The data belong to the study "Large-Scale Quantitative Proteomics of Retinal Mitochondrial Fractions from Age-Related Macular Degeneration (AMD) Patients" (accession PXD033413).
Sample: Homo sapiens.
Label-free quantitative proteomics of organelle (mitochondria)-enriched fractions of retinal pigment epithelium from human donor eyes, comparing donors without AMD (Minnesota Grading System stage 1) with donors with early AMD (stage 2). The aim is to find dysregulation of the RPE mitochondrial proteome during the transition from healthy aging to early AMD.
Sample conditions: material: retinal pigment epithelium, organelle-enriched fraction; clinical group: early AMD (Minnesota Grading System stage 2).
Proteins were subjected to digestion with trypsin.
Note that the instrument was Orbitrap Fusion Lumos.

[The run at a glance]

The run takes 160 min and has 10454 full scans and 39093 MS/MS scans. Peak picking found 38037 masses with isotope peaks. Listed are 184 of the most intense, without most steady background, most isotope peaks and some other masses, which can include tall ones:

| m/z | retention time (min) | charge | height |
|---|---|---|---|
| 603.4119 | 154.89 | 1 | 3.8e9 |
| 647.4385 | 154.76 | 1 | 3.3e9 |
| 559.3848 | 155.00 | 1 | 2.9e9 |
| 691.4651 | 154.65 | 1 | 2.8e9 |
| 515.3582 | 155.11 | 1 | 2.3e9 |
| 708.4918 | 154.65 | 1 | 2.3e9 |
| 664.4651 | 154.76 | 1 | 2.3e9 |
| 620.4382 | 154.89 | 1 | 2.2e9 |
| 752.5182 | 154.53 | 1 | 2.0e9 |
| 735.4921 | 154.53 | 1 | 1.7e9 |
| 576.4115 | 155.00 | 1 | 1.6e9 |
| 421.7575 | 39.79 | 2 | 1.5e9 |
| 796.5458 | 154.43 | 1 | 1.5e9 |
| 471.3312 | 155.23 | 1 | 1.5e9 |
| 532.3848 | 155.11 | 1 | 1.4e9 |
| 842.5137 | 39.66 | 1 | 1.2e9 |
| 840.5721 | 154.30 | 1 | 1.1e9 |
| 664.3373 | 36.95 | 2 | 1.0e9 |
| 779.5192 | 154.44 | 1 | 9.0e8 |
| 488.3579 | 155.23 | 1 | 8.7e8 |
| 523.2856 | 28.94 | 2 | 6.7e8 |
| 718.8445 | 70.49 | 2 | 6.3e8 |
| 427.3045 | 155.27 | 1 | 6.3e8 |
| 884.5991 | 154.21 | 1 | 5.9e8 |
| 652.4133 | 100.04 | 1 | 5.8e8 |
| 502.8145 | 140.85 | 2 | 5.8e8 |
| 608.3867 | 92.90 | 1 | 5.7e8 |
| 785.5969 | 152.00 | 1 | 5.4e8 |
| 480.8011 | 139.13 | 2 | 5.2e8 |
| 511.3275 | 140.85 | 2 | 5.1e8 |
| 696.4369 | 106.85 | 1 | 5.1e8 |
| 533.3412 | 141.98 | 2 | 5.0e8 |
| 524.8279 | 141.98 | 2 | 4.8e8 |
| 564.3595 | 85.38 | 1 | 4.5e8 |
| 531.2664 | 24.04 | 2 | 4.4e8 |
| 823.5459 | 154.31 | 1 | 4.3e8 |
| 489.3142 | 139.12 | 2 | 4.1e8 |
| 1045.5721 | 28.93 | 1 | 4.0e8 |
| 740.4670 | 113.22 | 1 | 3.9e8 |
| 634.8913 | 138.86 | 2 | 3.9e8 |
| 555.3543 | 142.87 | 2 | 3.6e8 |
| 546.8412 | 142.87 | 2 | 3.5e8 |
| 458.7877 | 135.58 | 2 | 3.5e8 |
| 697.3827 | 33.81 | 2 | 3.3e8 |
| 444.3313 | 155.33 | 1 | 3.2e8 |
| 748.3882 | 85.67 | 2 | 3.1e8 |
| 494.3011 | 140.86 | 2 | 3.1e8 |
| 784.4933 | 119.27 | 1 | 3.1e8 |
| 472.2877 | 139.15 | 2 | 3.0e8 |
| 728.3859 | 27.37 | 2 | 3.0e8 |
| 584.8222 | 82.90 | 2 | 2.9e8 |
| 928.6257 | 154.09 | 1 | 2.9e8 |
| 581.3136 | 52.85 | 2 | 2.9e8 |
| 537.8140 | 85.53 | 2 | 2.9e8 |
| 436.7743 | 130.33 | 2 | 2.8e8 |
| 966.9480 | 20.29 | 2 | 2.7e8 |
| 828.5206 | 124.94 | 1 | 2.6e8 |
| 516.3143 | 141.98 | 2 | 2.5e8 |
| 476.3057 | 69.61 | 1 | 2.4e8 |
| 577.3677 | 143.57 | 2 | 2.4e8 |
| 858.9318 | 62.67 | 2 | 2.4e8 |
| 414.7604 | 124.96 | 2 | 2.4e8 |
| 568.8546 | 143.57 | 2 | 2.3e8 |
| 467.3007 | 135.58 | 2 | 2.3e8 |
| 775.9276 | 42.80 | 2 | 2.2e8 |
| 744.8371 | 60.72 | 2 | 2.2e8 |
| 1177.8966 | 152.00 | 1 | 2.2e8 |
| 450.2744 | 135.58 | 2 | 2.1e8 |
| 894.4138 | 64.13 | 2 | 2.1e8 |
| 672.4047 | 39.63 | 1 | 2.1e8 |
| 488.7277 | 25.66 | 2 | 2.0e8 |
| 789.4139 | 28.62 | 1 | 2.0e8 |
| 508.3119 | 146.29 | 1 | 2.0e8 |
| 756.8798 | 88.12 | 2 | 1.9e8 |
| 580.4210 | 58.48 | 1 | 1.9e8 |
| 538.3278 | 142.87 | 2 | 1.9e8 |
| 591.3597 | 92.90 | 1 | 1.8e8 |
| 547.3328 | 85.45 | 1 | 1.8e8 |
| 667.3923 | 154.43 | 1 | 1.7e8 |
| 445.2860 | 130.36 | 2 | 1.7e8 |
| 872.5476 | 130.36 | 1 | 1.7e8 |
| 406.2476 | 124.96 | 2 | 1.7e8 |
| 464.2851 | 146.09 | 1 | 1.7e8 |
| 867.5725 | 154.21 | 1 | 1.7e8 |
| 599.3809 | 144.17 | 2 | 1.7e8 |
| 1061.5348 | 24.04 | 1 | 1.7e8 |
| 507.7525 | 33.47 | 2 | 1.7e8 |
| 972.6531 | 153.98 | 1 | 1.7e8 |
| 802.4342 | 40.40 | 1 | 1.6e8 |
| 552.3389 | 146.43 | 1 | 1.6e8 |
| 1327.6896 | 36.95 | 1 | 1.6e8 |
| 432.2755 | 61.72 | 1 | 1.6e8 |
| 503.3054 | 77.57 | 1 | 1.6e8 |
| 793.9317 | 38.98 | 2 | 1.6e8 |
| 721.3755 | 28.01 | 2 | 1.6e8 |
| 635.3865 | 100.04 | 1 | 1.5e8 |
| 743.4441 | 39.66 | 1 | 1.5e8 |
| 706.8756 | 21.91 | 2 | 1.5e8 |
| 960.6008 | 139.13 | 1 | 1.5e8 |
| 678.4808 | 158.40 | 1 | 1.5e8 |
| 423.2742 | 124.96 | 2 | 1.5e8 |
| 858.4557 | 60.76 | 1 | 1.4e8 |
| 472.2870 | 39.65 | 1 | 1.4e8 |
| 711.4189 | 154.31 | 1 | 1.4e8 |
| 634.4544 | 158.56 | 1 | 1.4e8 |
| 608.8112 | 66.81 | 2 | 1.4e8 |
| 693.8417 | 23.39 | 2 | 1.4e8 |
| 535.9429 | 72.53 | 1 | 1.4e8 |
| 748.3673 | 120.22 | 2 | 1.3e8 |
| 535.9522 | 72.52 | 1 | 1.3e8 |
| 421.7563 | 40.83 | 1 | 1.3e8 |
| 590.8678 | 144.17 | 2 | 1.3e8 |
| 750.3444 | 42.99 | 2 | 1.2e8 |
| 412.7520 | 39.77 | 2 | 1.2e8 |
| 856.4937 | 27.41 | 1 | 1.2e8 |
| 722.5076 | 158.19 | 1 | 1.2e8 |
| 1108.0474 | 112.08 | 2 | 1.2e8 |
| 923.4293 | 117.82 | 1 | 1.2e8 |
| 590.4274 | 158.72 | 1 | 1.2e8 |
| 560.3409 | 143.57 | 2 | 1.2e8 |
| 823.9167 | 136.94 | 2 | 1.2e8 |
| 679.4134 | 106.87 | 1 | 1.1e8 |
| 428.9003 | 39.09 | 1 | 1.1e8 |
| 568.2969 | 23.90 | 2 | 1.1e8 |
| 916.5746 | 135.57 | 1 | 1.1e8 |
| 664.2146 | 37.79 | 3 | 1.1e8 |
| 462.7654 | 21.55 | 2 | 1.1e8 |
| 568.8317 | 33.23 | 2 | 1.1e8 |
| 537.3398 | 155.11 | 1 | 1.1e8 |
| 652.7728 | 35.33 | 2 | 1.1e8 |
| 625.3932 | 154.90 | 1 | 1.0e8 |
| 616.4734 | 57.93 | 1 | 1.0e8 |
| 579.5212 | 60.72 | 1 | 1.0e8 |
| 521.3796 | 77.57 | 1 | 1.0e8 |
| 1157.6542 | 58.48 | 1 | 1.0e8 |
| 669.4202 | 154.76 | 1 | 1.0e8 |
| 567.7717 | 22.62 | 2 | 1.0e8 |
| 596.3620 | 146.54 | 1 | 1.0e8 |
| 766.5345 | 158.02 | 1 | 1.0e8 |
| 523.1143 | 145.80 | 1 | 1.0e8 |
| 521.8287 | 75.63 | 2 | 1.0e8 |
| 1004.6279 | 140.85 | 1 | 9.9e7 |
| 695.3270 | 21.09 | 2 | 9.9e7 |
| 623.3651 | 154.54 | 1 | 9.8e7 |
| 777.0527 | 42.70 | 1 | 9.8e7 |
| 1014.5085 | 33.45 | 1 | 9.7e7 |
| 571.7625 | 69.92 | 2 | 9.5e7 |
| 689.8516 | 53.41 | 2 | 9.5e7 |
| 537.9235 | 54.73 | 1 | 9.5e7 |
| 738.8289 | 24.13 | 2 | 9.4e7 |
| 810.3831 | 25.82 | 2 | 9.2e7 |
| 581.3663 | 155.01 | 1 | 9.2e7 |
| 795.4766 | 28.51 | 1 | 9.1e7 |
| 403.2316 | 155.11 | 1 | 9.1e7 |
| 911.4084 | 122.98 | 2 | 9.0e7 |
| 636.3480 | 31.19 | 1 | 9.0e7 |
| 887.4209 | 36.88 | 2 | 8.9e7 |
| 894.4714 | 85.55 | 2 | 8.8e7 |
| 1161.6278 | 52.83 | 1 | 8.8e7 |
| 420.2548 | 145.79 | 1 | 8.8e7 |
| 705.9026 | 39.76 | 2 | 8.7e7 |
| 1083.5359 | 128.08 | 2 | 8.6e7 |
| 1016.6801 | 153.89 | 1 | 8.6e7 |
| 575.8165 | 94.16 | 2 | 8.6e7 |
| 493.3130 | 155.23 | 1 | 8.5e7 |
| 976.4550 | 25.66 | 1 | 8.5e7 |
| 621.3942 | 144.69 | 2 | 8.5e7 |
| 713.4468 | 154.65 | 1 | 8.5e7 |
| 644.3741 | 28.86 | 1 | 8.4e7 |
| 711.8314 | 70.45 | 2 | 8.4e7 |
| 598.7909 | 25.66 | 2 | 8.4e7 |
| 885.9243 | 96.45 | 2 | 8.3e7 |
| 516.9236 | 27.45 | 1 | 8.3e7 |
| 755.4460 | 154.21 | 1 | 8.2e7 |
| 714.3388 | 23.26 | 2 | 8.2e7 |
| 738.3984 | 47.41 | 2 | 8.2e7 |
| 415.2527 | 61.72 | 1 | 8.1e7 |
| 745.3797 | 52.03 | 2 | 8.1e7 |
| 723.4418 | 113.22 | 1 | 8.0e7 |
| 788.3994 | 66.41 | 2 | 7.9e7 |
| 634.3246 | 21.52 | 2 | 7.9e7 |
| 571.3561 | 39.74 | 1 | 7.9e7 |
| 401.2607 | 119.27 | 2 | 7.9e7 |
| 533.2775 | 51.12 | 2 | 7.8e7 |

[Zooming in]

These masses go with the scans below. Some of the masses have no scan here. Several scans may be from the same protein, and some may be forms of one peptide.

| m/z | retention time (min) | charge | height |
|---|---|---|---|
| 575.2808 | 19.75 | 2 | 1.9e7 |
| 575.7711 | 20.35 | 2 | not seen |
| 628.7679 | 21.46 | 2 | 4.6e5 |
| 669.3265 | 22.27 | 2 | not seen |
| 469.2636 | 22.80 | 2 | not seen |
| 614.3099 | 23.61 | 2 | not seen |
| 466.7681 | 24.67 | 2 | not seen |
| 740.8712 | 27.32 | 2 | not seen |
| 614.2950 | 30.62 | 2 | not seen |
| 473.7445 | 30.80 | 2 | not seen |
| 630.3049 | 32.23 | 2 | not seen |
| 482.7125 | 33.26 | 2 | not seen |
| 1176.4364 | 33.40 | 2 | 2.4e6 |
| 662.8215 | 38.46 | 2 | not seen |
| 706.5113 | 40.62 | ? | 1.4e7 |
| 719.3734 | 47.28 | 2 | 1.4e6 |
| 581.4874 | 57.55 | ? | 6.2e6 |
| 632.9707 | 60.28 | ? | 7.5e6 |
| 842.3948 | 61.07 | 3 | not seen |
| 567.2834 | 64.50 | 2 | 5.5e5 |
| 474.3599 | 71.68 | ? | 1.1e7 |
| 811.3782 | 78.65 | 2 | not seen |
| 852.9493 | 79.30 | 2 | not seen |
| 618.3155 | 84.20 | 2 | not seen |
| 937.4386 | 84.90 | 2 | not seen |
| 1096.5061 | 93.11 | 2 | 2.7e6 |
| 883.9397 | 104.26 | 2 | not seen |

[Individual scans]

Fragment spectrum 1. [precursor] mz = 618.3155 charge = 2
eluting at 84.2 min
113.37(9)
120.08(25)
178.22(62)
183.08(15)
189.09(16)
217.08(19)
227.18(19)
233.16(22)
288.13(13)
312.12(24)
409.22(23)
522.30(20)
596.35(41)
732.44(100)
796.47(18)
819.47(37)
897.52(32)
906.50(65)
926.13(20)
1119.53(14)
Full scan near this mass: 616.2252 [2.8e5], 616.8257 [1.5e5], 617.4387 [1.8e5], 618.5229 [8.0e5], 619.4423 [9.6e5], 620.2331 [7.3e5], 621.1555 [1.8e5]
Peaks accounted for: y6 at 732.44, y8 at 906.50, y7 at 819.47, b3-18 at 312.12, y3 at 409.22, y4 at 522.30, SE internal at 217.08, LL internal at 227.18, SE-28 internal at 189.09, b2-18 at 183.08
Proposed sequence: [Acetyl]-ASESSPLLAYR, high
From: Solute carrier family 12 member 9 (SLC12A9, Q9BXP2)

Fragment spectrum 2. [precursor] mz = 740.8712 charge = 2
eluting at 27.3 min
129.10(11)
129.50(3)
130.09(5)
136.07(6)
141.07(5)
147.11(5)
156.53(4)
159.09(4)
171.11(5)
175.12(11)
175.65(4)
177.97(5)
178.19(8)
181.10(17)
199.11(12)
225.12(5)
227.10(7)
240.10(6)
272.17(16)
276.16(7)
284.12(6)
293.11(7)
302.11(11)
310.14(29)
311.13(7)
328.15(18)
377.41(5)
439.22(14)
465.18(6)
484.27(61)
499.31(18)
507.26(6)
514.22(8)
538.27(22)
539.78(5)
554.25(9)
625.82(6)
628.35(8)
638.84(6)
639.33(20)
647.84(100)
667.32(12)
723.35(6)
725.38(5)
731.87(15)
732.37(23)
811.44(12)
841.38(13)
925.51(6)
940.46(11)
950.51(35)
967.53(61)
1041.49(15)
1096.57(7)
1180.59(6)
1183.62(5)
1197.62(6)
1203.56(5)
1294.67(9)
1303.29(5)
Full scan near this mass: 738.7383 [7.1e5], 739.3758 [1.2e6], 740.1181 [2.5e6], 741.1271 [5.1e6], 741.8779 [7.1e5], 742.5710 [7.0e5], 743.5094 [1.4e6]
Peaks accounted for: y11^2 at 647.84, y8 at 967.53, y8^2 at 484.27, y8-17 at 950.51, EPT-18 internal at 310.14, prec-18^2 isotope at 732.37, y11-17^2 at 639.33, y4 at 499.31, EPT internal at 328.15, PT-18 internal at 181.10, y2 at 272.17, prec-18^2 at 731.87, PT internal at 199.11, y1 at 175.12, PTEPE internal at 554.25, y11 at 1294.67, b5 at 514.22, y5 at 628.35, y9 at 1096.57, EP internal at 227.10, y10 at 1197.62, b3 at 284.12, y11-18^2 at 638.84, y10-17 at 1180.59, y9-18^2 at 539.78, PT-28 internal at 171.11
Proposed sequence: GEPTEPEIEARPR, high
From: Monocarboxylate transporter 3 (SLC16A8, O95907)

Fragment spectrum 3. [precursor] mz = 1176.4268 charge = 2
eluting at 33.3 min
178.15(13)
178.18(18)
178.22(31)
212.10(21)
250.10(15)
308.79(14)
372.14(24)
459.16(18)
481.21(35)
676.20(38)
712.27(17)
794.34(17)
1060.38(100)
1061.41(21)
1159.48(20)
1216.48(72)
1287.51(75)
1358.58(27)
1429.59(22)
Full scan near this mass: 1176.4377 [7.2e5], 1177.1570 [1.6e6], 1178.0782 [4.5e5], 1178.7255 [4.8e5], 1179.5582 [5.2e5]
Peaks accounted for: y9 at 1060.38, y12 at 1287.51, y11 at 1216.48, b5 at 676.20, y4 at 481.21, y14 at 1429.59, PN internal at 212.10, PNC[Carbamidomethyl]S internal at 459.16, y6 at 712.27
Proposed sequence: [Acetyl]-M[Oxidation]DPNC[Carbamidomethyl]SC[Carbamidomethyl]AAAGVSC[Carbamidomethyl]TC[Carbamidomethyl]ASSC[Carbamidomethyl]K, fairly high
From: Metallothionein-1G (MT1G, P13640)

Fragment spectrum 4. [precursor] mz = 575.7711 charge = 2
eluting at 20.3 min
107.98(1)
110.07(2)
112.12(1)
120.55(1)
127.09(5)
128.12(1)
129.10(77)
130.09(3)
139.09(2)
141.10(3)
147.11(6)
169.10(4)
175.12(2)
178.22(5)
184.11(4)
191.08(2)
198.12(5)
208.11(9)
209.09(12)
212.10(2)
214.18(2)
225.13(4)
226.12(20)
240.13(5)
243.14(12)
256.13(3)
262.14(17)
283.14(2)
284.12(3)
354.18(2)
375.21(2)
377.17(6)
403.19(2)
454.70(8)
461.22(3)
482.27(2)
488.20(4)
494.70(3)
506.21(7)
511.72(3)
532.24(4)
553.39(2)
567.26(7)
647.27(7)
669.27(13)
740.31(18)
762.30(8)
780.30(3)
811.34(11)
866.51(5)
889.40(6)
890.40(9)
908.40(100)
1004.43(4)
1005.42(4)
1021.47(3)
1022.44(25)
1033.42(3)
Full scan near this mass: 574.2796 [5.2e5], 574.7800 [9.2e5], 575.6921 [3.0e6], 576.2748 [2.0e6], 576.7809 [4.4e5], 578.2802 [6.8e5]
Peaks accounted for: y8 at 908.40, y1-18 at 129.10, y9 at 1022.44, b2-17 at 226.12, y6 at 740.31, y2 at 262.14, y5 at 669.27, b2 at 243.14, y7 at 811.34, y8^2 at 454.70, PAAYEN[Deamidated] internal at 647.27, prec-17^2 at 567.26, y4 at 506.21, y1 at 147.11, b8 at 889.40, y3 at 377.17, PAA internal at 240.13, NP-28 internal at 184.11, PAAYE internal at 532.24, PA internal at 169.10, b9 at 1004.43, y9-17 at 1005.42, y4-18 at 488.20, b2-18 at 225.13, y9^2 at 511.72, PA-28 internal at 141.10, y1-17 at 130.09, NPAA internal at 354.18, PAAY internal at 403.19, NP internal at 212.10, NPA internal at 283.14, b5 at 482.27
Proposed sequence: KNPAAYEN[Deamidated]DK, high
From: Cytochrome b-c1 complex subunit 8 (UQCRQ, O14949)

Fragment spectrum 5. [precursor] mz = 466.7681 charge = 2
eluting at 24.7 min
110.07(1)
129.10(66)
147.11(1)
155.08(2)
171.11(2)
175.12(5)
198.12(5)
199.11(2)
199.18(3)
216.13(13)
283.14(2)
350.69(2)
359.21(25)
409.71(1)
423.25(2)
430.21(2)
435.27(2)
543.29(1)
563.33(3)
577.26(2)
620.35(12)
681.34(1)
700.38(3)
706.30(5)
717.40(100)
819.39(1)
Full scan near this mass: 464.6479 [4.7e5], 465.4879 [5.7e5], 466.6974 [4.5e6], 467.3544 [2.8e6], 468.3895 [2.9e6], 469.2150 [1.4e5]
Peaks accounted for: y6 at 717.40, y6^2 at 359.21, b2 at 216.13, y5 at 620.35, y1 at 175.12, b2-18 at 198.12, y4 at 563.33, y6-17 at 700.38, y3 at 435.27, b2-17 at 199.11, PGQ internal at 283.14, y6-17^2 at 350.69, PGQF internal at 430.21, y7^2 at 423.25, PG internal at 155.08, PGQFI internal at 543.29
Proposed sequence: SKPGQFIR, high
From: Na(+)/H(+) exchange regulatory cofactor NHE-RF1 (NHERF1, O14745)

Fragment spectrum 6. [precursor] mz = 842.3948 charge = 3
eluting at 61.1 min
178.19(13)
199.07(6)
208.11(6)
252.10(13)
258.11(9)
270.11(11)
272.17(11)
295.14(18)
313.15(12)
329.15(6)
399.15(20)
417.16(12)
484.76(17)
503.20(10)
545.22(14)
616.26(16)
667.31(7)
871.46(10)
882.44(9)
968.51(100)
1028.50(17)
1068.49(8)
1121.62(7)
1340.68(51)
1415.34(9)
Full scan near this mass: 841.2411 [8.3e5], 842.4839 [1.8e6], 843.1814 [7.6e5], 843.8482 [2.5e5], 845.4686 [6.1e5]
Peaks accounted for: y9 at 968.51, y13 at 1340.68, b4-18 at 399.15, QPS-18 internal at 295.14, y9^2 at 484.76, b6 at 616.26, b5 at 545.22, QPS internal at 313.15, b4 at 417.16, b3-18 at 270.11, y2 at 272.17, y8 at 871.46, EQ internal at 258.11, EQA internal at 329.15
Proposed sequence: [Acetyl]-ASSEQAEQPSQPSSTPGSENVLPR, fairly high
From: Peroxisomal membrane protein PEX14 (PEX14, O75381)

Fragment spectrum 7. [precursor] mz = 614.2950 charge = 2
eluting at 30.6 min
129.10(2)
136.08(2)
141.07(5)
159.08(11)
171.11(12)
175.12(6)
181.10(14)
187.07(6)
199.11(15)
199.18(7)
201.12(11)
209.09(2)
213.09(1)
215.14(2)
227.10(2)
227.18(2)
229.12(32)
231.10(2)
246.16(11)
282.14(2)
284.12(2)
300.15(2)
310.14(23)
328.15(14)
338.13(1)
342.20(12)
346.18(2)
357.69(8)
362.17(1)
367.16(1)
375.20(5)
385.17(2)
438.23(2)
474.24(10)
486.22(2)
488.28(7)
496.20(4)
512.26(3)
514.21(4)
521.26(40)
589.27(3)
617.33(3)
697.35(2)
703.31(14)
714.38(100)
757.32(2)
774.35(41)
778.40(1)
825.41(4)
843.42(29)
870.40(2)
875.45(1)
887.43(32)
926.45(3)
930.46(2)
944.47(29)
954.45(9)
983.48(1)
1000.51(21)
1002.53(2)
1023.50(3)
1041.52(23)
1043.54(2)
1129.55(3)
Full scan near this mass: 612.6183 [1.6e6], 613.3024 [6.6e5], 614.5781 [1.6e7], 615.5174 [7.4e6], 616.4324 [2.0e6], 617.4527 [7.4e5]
Compared with scan 2, this peptide measures about 253.15 Da lighter. Shared peaks include scan 2's b3, b5 and y1. Shifted by that mass, divided by the ion's charge: scan 2's y4 to 246.16 (y2 here), y5 to 375.20 (y3 here), y8 to 714.38 (y6 here), y8^2 to 357.69 (y6^2 here), y9 to 843.42 (y7 here).
Peaks accounted for: y6 at 714.38, y9^2 at 521.26, y7 at 843.42, y8 at 944.47, y9 at 1041.52, EPT-18 internal at 310.14, PT internal at 199.11, EPT internal at 328.15, PT-18 internal at 181.10, PT-28 internal at 171.11, y2 at 246.16, a2 at 159.08, y6^2 at 357.69, y4 at 488.28, b2 at 187.07, y1 at 175.12, y3 at 375.20, y7-18 at 825.41, b5-18 at 496.20, b5 at 514.21, y5 at 617.33, y9-18^2 at 512.26, y9-18 at 1023.50, y8-18 at 926.45, TE internal at 231.10, y6-17 at 697.35, EP internal at 227.10, b3 at 284.12, b4 at 385.17, EP-18 internal at 209.09, a5 at 486.22, TE-18 internal at 213.09, b4-18 at 367.16
Proposed sequence: GEPTEPEIEAR, high
From: Monocarboxylate transporter 3 (SLC16A8, O95907)

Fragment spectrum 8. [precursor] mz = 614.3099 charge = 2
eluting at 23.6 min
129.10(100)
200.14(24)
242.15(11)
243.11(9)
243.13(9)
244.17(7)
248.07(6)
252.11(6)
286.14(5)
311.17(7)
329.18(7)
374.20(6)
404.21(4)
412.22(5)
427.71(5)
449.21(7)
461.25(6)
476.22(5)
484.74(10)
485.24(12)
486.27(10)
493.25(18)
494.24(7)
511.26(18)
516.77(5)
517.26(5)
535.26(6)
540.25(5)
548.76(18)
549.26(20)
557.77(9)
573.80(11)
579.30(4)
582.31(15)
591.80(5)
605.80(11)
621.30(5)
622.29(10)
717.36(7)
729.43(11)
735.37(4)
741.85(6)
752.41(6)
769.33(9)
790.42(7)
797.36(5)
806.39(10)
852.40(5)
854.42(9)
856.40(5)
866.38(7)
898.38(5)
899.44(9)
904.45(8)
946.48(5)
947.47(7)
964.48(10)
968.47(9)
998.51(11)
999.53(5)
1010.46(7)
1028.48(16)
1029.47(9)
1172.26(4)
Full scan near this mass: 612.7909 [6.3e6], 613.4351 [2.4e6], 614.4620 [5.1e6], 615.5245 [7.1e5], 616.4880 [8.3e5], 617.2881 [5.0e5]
Peaks accounted for: b2 at 200.14, b9^2 at 548.76, y4 at 511.26, y8 at 1028.48, prec-64^2 at 582.31, b8^2 isotope at 485.24, prec-17^2 at 605.80, y2-18 at 242.15, y8-64 at 964.48, b8^2 at 484.74, y5-17 at 622.29, b8 at 968.47, b7 at 854.42, y2-17 at 243.13, y7 at 899.44, y8-18 at 1010.46, b6 at 717.36, y4-17 at 494.24, b3-18 at 311.17, b3 at 329.18, b7-64 at 790.42, y6 at 752.41, y3 at 374.20, b4 at 476.22, b7^2 at 427.71, b4-64 at 412.22, b9-17^2 at 540.25, y6-17 at 735.37
Proposed sequence: AKEM[Oxidation]LQHNQL, high
From: Retinol-binding protein 3 (RBP3, P10745)

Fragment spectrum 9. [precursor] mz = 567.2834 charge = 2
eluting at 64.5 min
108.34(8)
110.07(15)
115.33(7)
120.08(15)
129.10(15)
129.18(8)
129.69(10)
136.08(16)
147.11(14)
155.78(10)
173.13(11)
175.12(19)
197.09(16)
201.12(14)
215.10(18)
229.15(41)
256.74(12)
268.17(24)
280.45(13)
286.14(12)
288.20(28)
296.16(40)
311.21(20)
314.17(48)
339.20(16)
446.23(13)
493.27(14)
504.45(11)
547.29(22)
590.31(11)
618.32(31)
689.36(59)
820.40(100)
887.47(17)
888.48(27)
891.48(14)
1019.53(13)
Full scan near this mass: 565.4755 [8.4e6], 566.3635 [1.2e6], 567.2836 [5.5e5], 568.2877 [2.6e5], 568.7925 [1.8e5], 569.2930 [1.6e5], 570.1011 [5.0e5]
Peaks accounted for: y8 at 820.40, y7 at 689.36, b3 at 314.17, b3-18 at 296.16, y6 at 618.32, y5 at 547.29, y1 at 175.12, b2 at 215.10, b2-18 at 197.09, TV internal at 201.12, y4 at 446.23, TV-28 internal at 173.13
Proposed sequence: [Acetyl]-ATVMAATAAER, high
From: Protein rogdi homolog (ROGDI, Q9GZN7)

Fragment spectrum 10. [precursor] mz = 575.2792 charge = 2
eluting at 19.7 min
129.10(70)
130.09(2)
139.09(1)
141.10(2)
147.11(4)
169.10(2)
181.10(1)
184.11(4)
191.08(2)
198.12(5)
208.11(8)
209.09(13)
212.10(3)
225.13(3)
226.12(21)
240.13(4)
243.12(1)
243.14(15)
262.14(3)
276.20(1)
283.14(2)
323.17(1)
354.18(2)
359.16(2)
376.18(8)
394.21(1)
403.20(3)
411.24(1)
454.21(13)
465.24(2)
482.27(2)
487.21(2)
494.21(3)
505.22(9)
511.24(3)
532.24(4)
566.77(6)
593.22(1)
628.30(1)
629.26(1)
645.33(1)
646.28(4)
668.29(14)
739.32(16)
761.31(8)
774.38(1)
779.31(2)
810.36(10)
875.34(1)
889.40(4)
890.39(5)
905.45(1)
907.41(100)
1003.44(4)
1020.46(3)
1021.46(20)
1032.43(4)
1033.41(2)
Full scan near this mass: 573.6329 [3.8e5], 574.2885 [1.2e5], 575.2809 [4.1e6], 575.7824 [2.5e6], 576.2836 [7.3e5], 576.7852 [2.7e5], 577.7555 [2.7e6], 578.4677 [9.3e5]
Relative to scan 4, this peptide measures about 0.98 Da lighter. Shared peaks include that scan's b2, b5, y1 and y2. Shifted by that mass: that scan's b9 to 1003.44, y3 to 376.18, y4 to 505.22, y5 to 668.29, y6 to 739.32.
Peaks accounted for: y8 at 907.41, y1-18 at 129.10, b2-17 at 226.12, y9 at 1021.46, y6 at 739.32, b2 at 243.14, y5 at 668.29, y8^2 at 454.21, y7 at 810.36, y4 at 505.22, y3 at 376.18, prec-17^2 at 566.77, y8-17 at 890.39, PAA internal at 240.13, b9 at 1003.44, y1 at 147.11, y8-18 at 889.40, PAAYE internal at 532.24, NP-28 internal at 184.11, PAAYEN internal at 646.28, y2 at 262.14, b2-18 at 225.13, y9^2 at 511.24, NP internal at 212.10, PAAY internal at 403.20, y4-18 at 487.21, PA internal at 169.10, y3-17 at 359.16, NPAA internal at 354.18, b5 at 482.27, y1-17 at 130.09, NPA internal at 283.14, b5-17 at 465.24, PA-28 internal at 141.10, b4-17 at 394.21, b6^2 at 323.17, b4 at 411.24, b7 at 774.38, b6 at 645.33
Proposed sequence: KNPAAYENDK, high
From: Cytochrome b-c1 complex subunit 8 (UQCRQ, O14949)

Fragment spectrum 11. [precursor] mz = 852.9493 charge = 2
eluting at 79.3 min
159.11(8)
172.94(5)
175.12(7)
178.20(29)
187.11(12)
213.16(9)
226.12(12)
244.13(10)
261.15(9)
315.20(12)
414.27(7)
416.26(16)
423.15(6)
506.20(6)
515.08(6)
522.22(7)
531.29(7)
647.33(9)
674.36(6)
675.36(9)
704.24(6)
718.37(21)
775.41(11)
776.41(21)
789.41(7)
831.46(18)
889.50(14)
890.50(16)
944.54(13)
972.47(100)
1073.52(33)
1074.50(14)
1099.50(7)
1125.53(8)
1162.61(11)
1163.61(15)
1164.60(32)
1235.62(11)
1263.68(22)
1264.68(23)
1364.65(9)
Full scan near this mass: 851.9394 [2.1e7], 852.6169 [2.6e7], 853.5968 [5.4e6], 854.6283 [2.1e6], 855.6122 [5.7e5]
Peaks accounted for: y3 at 416.26, y7 at 890.50, y10 at 1235.62, y1 at 175.12
Proposed sequence: DLIKSEEMNTKLQR, medium
From: Liprin-alpha-1 (PPFIA1, Q13136), if the peptide is right

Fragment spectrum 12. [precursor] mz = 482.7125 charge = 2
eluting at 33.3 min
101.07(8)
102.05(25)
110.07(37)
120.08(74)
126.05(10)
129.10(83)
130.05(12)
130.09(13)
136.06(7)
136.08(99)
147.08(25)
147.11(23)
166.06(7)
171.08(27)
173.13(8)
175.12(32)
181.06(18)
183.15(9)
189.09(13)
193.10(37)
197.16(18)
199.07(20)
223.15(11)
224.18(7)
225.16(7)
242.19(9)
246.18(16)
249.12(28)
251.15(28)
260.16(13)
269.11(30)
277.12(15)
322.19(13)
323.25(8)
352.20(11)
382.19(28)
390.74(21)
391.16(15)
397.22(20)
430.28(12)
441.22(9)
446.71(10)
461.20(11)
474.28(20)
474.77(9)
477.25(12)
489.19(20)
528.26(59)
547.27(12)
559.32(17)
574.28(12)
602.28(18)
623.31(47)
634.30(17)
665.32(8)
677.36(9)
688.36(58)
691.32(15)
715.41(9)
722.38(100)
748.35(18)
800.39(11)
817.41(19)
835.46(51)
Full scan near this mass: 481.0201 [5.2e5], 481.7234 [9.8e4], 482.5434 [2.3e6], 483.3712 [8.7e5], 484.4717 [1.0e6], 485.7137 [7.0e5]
Peaks accounted for: imm(Y) at 136.08, y4 at 528.26, imm(H) at 110.07, MHI internal at 382.19, y1 at 147.08, a1 at 102.05, y3 at 397.22, b2-18 at 199.07, GYMH internal at 489.19, y6 at 748.35, y5 at 691.32, a2 at 189.09, y2 at 260.16, y1-17 at 130.05, imm(Q) at 101.07
Proposed sequence: ESGYMHIQ, high
From: Epoxide hydrolase 1 (EPHX1, P07099)

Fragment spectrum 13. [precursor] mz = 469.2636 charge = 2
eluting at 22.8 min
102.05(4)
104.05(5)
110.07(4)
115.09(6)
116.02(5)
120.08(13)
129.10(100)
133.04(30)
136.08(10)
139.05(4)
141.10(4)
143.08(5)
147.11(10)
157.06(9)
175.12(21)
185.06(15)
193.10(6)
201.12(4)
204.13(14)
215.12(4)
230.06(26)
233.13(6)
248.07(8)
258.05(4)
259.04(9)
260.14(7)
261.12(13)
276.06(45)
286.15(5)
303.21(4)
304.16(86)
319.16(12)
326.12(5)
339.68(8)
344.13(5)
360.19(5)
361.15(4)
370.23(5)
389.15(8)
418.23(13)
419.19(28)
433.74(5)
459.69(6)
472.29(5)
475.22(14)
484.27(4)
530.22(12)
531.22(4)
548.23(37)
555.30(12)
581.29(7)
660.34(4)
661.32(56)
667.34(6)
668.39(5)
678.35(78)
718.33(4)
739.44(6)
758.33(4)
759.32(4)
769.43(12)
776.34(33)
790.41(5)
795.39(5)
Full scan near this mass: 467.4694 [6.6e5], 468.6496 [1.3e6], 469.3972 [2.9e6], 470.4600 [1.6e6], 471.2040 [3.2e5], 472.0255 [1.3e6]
Peaks accounted for: y1 at 175.12, y5 at 555.30, y7 at 769.43, y6 at 668.39, y8^2 at 433.74, y4 at 484.27, a2 at 141.10, imm(H) at 110.07
Proposed sequence: APTLATAHR, fairly high
From: Large neutral amino acids transporter small subunit 4 (SLC43A2, Q8N370)
Likely also present: C[Carbamidomethyl]DLEDER, charge 2, m/z 468.69; its peaks: b2 at 276.06, y2 at 304.16, b3 at 389.15, y3 at 419.19, y4 at 548.23, y5 at 661.32, y6 at 776.34

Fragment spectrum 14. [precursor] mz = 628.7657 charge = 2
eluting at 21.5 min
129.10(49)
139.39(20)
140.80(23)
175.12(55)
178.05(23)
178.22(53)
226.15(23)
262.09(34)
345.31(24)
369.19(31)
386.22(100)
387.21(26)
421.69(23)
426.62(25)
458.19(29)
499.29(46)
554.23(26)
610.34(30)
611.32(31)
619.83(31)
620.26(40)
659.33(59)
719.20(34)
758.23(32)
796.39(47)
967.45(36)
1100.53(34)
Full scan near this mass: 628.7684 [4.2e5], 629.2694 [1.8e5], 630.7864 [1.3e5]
Peaks accounted for: y3 at 386.22, y5 at 659.33, y1 at 175.12, y6 at 796.39, y4 at 499.29, prec-17^2 at 620.26, y8 at 967.45, a2 at 262.09, b6 at 758.23, y3-17 at 369.19
Proposed sequence: C[Carbamidomethyl]ENGHC[Carbamidomethyl]IPNR, high
From: Sortilin-related receptor (SORL1, Q92673)

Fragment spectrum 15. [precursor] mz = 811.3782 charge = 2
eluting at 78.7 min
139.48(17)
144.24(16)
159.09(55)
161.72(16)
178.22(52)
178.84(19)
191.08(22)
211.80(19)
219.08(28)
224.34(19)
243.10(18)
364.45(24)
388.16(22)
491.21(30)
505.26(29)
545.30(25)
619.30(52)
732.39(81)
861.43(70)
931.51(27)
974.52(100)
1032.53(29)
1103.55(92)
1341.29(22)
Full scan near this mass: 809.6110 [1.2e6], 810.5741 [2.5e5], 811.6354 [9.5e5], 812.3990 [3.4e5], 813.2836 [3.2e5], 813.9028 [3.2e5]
Peaks accounted for: y9 at 974.52, y10 at 1103.55, y7 at 732.39, y8 at 861.43, imm(W) at 159.09, y6 at 619.30, y5 at 505.26, b2 at 219.08, SGGW internal at 388.16, a2 at 191.08
Proposed sequence: MSGGWELELNGTEAK, high
From: Complement component 1 Q subcomponent-binding protein, mitochondrial (C1QBP, Q07021)

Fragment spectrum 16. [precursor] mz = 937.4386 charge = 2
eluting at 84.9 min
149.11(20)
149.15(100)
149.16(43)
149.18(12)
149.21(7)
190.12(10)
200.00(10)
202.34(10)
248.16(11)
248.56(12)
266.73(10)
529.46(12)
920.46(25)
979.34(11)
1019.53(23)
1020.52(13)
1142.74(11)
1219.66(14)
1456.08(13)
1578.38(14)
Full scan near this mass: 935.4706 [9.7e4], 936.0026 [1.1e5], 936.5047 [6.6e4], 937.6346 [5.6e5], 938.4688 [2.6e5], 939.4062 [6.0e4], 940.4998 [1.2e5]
Peaks accounted for: y8 at 920.46, y9 at 1019.53, y11 at 1219.66, y2 at 248.16
Proposed sequence: ASM[Oxidation]DFSTVVSEEDLVTK, fairly high
From: Retinol-binding protein 3 (RBP3, P10745)

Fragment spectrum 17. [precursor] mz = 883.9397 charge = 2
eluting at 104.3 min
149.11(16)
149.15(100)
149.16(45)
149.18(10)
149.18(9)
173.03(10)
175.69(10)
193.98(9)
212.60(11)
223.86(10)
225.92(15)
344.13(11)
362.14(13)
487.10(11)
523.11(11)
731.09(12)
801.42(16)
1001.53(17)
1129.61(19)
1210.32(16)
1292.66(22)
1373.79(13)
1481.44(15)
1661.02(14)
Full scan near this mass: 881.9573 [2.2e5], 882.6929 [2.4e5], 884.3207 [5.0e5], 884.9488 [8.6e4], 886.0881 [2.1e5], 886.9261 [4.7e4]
Peaks accounted for: y11 at 1292.66, y10 at 1129.61, y9 at 1001.53, y7 at 801.42, b3 at 362.14, b3-18 at 344.13
Proposed sequence: MTELYQSLADLNNVR, fairly high
From: Dystrophin (DMD, P11532)

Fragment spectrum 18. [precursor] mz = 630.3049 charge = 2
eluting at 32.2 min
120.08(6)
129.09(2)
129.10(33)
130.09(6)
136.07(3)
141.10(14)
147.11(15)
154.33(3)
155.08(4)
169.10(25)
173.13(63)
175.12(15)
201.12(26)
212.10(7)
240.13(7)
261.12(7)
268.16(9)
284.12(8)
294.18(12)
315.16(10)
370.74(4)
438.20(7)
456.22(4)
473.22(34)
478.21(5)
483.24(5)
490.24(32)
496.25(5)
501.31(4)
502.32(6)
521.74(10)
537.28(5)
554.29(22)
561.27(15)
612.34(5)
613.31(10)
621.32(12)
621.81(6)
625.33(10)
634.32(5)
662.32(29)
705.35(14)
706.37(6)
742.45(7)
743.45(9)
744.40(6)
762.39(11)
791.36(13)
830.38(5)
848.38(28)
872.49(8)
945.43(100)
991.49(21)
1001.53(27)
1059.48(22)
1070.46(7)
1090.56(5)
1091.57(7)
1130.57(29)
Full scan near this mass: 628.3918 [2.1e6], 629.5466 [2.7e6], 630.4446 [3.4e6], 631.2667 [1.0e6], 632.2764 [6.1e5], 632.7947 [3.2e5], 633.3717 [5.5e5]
Peaks accounted for: y9 at 945.43, a2 at 173.13, y9^2 at 473.22, y4 at 490.24, y6 at 662.32, y8 at 848.38, b2 at 201.12, AP internal at 169.10, y10 at 1059.48, y5 at 561.27, y1 at 175.12, AP-28 internal at 141.10, y7 at 791.36, y10-17^2 at 521.74, b3 at 315.16, NP internal at 212.10, y8-18 at 830.38, PG internal at 155.08
Proposed sequence: SINPGETAPSMR, high
From: Gamma-secretase subunit APH-1B (APH1B, Q8WW43)

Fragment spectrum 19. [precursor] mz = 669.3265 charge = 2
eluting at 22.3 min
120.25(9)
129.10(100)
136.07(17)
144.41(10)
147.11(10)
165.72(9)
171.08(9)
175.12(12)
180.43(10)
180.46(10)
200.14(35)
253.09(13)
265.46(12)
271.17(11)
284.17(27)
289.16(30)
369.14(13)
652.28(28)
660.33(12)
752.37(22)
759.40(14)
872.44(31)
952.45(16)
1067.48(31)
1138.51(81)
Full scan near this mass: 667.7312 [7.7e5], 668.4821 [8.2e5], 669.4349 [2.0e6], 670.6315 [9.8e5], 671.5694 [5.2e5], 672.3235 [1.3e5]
Peaks accounted for: y1-18 at 129.10, y10 at 1138.51, b2 at 200.14, y9 at 1067.48, y2 at 284.17, y6 at 752.37, imm(Y) at 136.07, y8 at 952.45, b3 at 271.17, y1 at 147.11
Proposed sequence: AKADAEYYAAHK, high
From: Erlin-1 (ERLIN1, O75477)

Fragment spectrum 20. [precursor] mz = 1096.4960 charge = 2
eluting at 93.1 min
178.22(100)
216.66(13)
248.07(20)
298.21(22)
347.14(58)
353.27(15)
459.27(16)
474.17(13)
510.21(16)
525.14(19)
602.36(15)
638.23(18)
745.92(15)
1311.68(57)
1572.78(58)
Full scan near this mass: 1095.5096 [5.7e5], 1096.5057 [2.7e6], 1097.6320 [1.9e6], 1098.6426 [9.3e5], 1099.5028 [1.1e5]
Peaks accounted for: no assignments
Proposed sequence: unidentified

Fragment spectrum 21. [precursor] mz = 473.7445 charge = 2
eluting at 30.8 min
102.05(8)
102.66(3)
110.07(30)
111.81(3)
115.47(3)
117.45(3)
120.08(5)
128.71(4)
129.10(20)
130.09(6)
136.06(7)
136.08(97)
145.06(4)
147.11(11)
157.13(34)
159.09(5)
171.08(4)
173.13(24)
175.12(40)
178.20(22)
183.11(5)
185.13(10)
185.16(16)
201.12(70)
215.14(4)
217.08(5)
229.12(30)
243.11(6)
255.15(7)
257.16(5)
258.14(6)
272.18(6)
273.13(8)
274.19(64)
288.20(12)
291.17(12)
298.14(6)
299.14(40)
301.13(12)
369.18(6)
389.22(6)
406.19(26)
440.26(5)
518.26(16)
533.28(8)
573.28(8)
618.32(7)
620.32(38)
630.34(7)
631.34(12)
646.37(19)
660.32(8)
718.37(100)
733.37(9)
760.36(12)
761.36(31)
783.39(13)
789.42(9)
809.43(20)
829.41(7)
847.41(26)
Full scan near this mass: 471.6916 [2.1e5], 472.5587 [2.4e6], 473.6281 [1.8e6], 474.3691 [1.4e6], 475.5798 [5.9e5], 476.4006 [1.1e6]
Peaks accounted for: y6 at 718.37, a2 at 201.12, y2 at 274.19, y1 at 175.12, b2 at 229.12, y7 at 847.41, y4 at 518.26, y5 at 631.34, imm(E) at 102.05, y7-18 at 829.41, b3-18 at 298.14, y3 at 389.22, y2-17 at 257.16
Proposed sequence: VESIEDVR, high
From: CD302 antigen (CD302, Q8IX05) (or a close relative)

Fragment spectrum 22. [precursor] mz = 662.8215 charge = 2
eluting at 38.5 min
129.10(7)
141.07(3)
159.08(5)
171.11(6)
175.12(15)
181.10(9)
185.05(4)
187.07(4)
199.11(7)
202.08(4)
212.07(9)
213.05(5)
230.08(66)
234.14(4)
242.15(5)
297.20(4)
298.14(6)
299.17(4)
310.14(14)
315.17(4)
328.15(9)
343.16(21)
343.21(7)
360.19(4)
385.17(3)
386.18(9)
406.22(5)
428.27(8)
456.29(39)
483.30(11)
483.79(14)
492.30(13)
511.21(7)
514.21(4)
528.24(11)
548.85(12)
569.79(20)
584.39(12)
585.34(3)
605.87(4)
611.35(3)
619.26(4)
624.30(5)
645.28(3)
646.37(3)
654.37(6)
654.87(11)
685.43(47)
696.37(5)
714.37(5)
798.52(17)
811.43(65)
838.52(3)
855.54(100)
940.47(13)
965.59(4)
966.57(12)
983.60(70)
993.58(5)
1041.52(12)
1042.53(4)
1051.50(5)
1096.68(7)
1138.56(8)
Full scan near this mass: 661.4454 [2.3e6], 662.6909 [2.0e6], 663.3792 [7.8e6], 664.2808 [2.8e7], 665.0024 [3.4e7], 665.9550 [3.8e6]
Relative to scan 7, this peptide measures about 97.05 Da heavier. The peaks in common include scan 7's b2, b4 and b5. Shifted by that mass, divided by the ion's charge: that scan's y2 to 343.21 (y3 here), y4 to 585.34 (y5 here), y5 to 714.37 (y6 here), y6 to 811.43 (y7 here), y6^2 to 406.22 (y7^2 here).
Peaks accounted for: y7 at 811.43, y10^2 at 569.79, y8 at 940.47, y9 at 1041.52, y10 at 1138.56, y3 at 343.21, a2 at 159.08, y6 at 714.37, y7^2 at 406.22, y6-18 at 696.37, b5 at 514.21, b2 at 187.07, b4 at 385.17, y5 at 585.34
Proposed sequence: GEPTEPEIEARP, high
From: Monocarboxylate transporter 3 (SLC16A8, O95907)

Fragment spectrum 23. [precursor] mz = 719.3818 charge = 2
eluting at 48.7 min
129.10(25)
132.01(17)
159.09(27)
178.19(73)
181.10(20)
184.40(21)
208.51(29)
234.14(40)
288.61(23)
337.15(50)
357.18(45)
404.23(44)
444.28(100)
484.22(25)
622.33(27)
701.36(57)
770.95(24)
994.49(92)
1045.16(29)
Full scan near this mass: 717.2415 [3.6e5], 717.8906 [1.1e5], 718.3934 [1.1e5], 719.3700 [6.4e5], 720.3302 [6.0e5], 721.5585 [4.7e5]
Peaks accounted for: no assignments
Proposed sequence: unknown

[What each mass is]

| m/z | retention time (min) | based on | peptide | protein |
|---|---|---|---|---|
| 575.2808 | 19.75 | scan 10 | KNPAAYENDK | UQCRQ |
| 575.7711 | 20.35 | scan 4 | KNPAAYEN[Deamidated]DK | UQCRQ |
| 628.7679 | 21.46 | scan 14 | C[Carbamidomethyl]ENGHC[Carbamidomethyl]IPNR | SORL1 |
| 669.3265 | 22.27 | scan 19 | AKADAEYYAAHK | ERLIN1 |
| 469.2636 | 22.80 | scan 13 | APTLATAHR | SLC43A2 |
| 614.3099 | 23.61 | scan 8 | AKEM[Oxidation]LQHNQL | RBP3 |
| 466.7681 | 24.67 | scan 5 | SKPGQFIR | NHERF1 |
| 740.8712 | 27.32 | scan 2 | GEPTEPEIEARPR | SLC16A8 |
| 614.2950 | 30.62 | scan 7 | GEPTEPEIEAR | SLC16A8 |
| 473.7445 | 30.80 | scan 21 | VESIEDVR | CD302 (or a close relative) |
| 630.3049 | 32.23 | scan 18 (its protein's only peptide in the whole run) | SINPGETAPSMR | APH1B (rests on one peptide) |
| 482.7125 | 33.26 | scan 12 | ESGYMHIQ | EPHX1 |
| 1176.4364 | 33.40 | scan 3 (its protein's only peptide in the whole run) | [Acetyl]-M[Oxidation]DPNC[Carbamidomethyl]SC[Carbamidomethyl]AAAGVSC[Carbamidomethyl]TC[Carbamidomethyl]ASSC[Carbamidomethyl]K | MT1G (rests on one peptide) |
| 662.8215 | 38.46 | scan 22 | GEPTEPEIEARP | SLC16A8 |
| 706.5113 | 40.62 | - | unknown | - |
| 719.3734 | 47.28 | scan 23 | unknown | - |
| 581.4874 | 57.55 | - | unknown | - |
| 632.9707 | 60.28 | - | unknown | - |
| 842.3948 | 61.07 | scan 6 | [Acetyl]-ASSEQAEQPSQPSSTPGSENVLPR | PEX14 |
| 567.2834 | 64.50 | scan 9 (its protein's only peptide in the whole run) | [Acetyl]-ATVMAATAAER | ROGDI (rests on one peptide) |
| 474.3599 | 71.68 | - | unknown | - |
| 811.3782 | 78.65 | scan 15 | MSGGWELELNGTEAK | C1QBP |
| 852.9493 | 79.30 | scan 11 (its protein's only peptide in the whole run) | DLIKSEEMNTKLQR (uncertain) | PPFIA1, if the peptide is right (rests on one peptide) |
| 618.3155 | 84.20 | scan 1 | [Acetyl]-ASESSPLLAYR | SLC12A9 |
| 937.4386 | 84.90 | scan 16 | ASM[Oxidation]DFSTVVSEEDLVTK | RBP3 |
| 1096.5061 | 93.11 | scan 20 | unknown | - |
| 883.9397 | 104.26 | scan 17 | MTELYQSLADLNNVR | DMD |

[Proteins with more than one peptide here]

- Scans 2, 7 and 22: 3 peptides of Monocarboxylate transporter 3 (SLC16A8, O95907). These scans cover residues 486-498 of its 504 residues.
- Scans 8 and 16: 2 peptides of Retinol-binding protein 3 (RBP3, P10745). These scans cover residues 355-371 and 1226-1235 of its 1247 residues.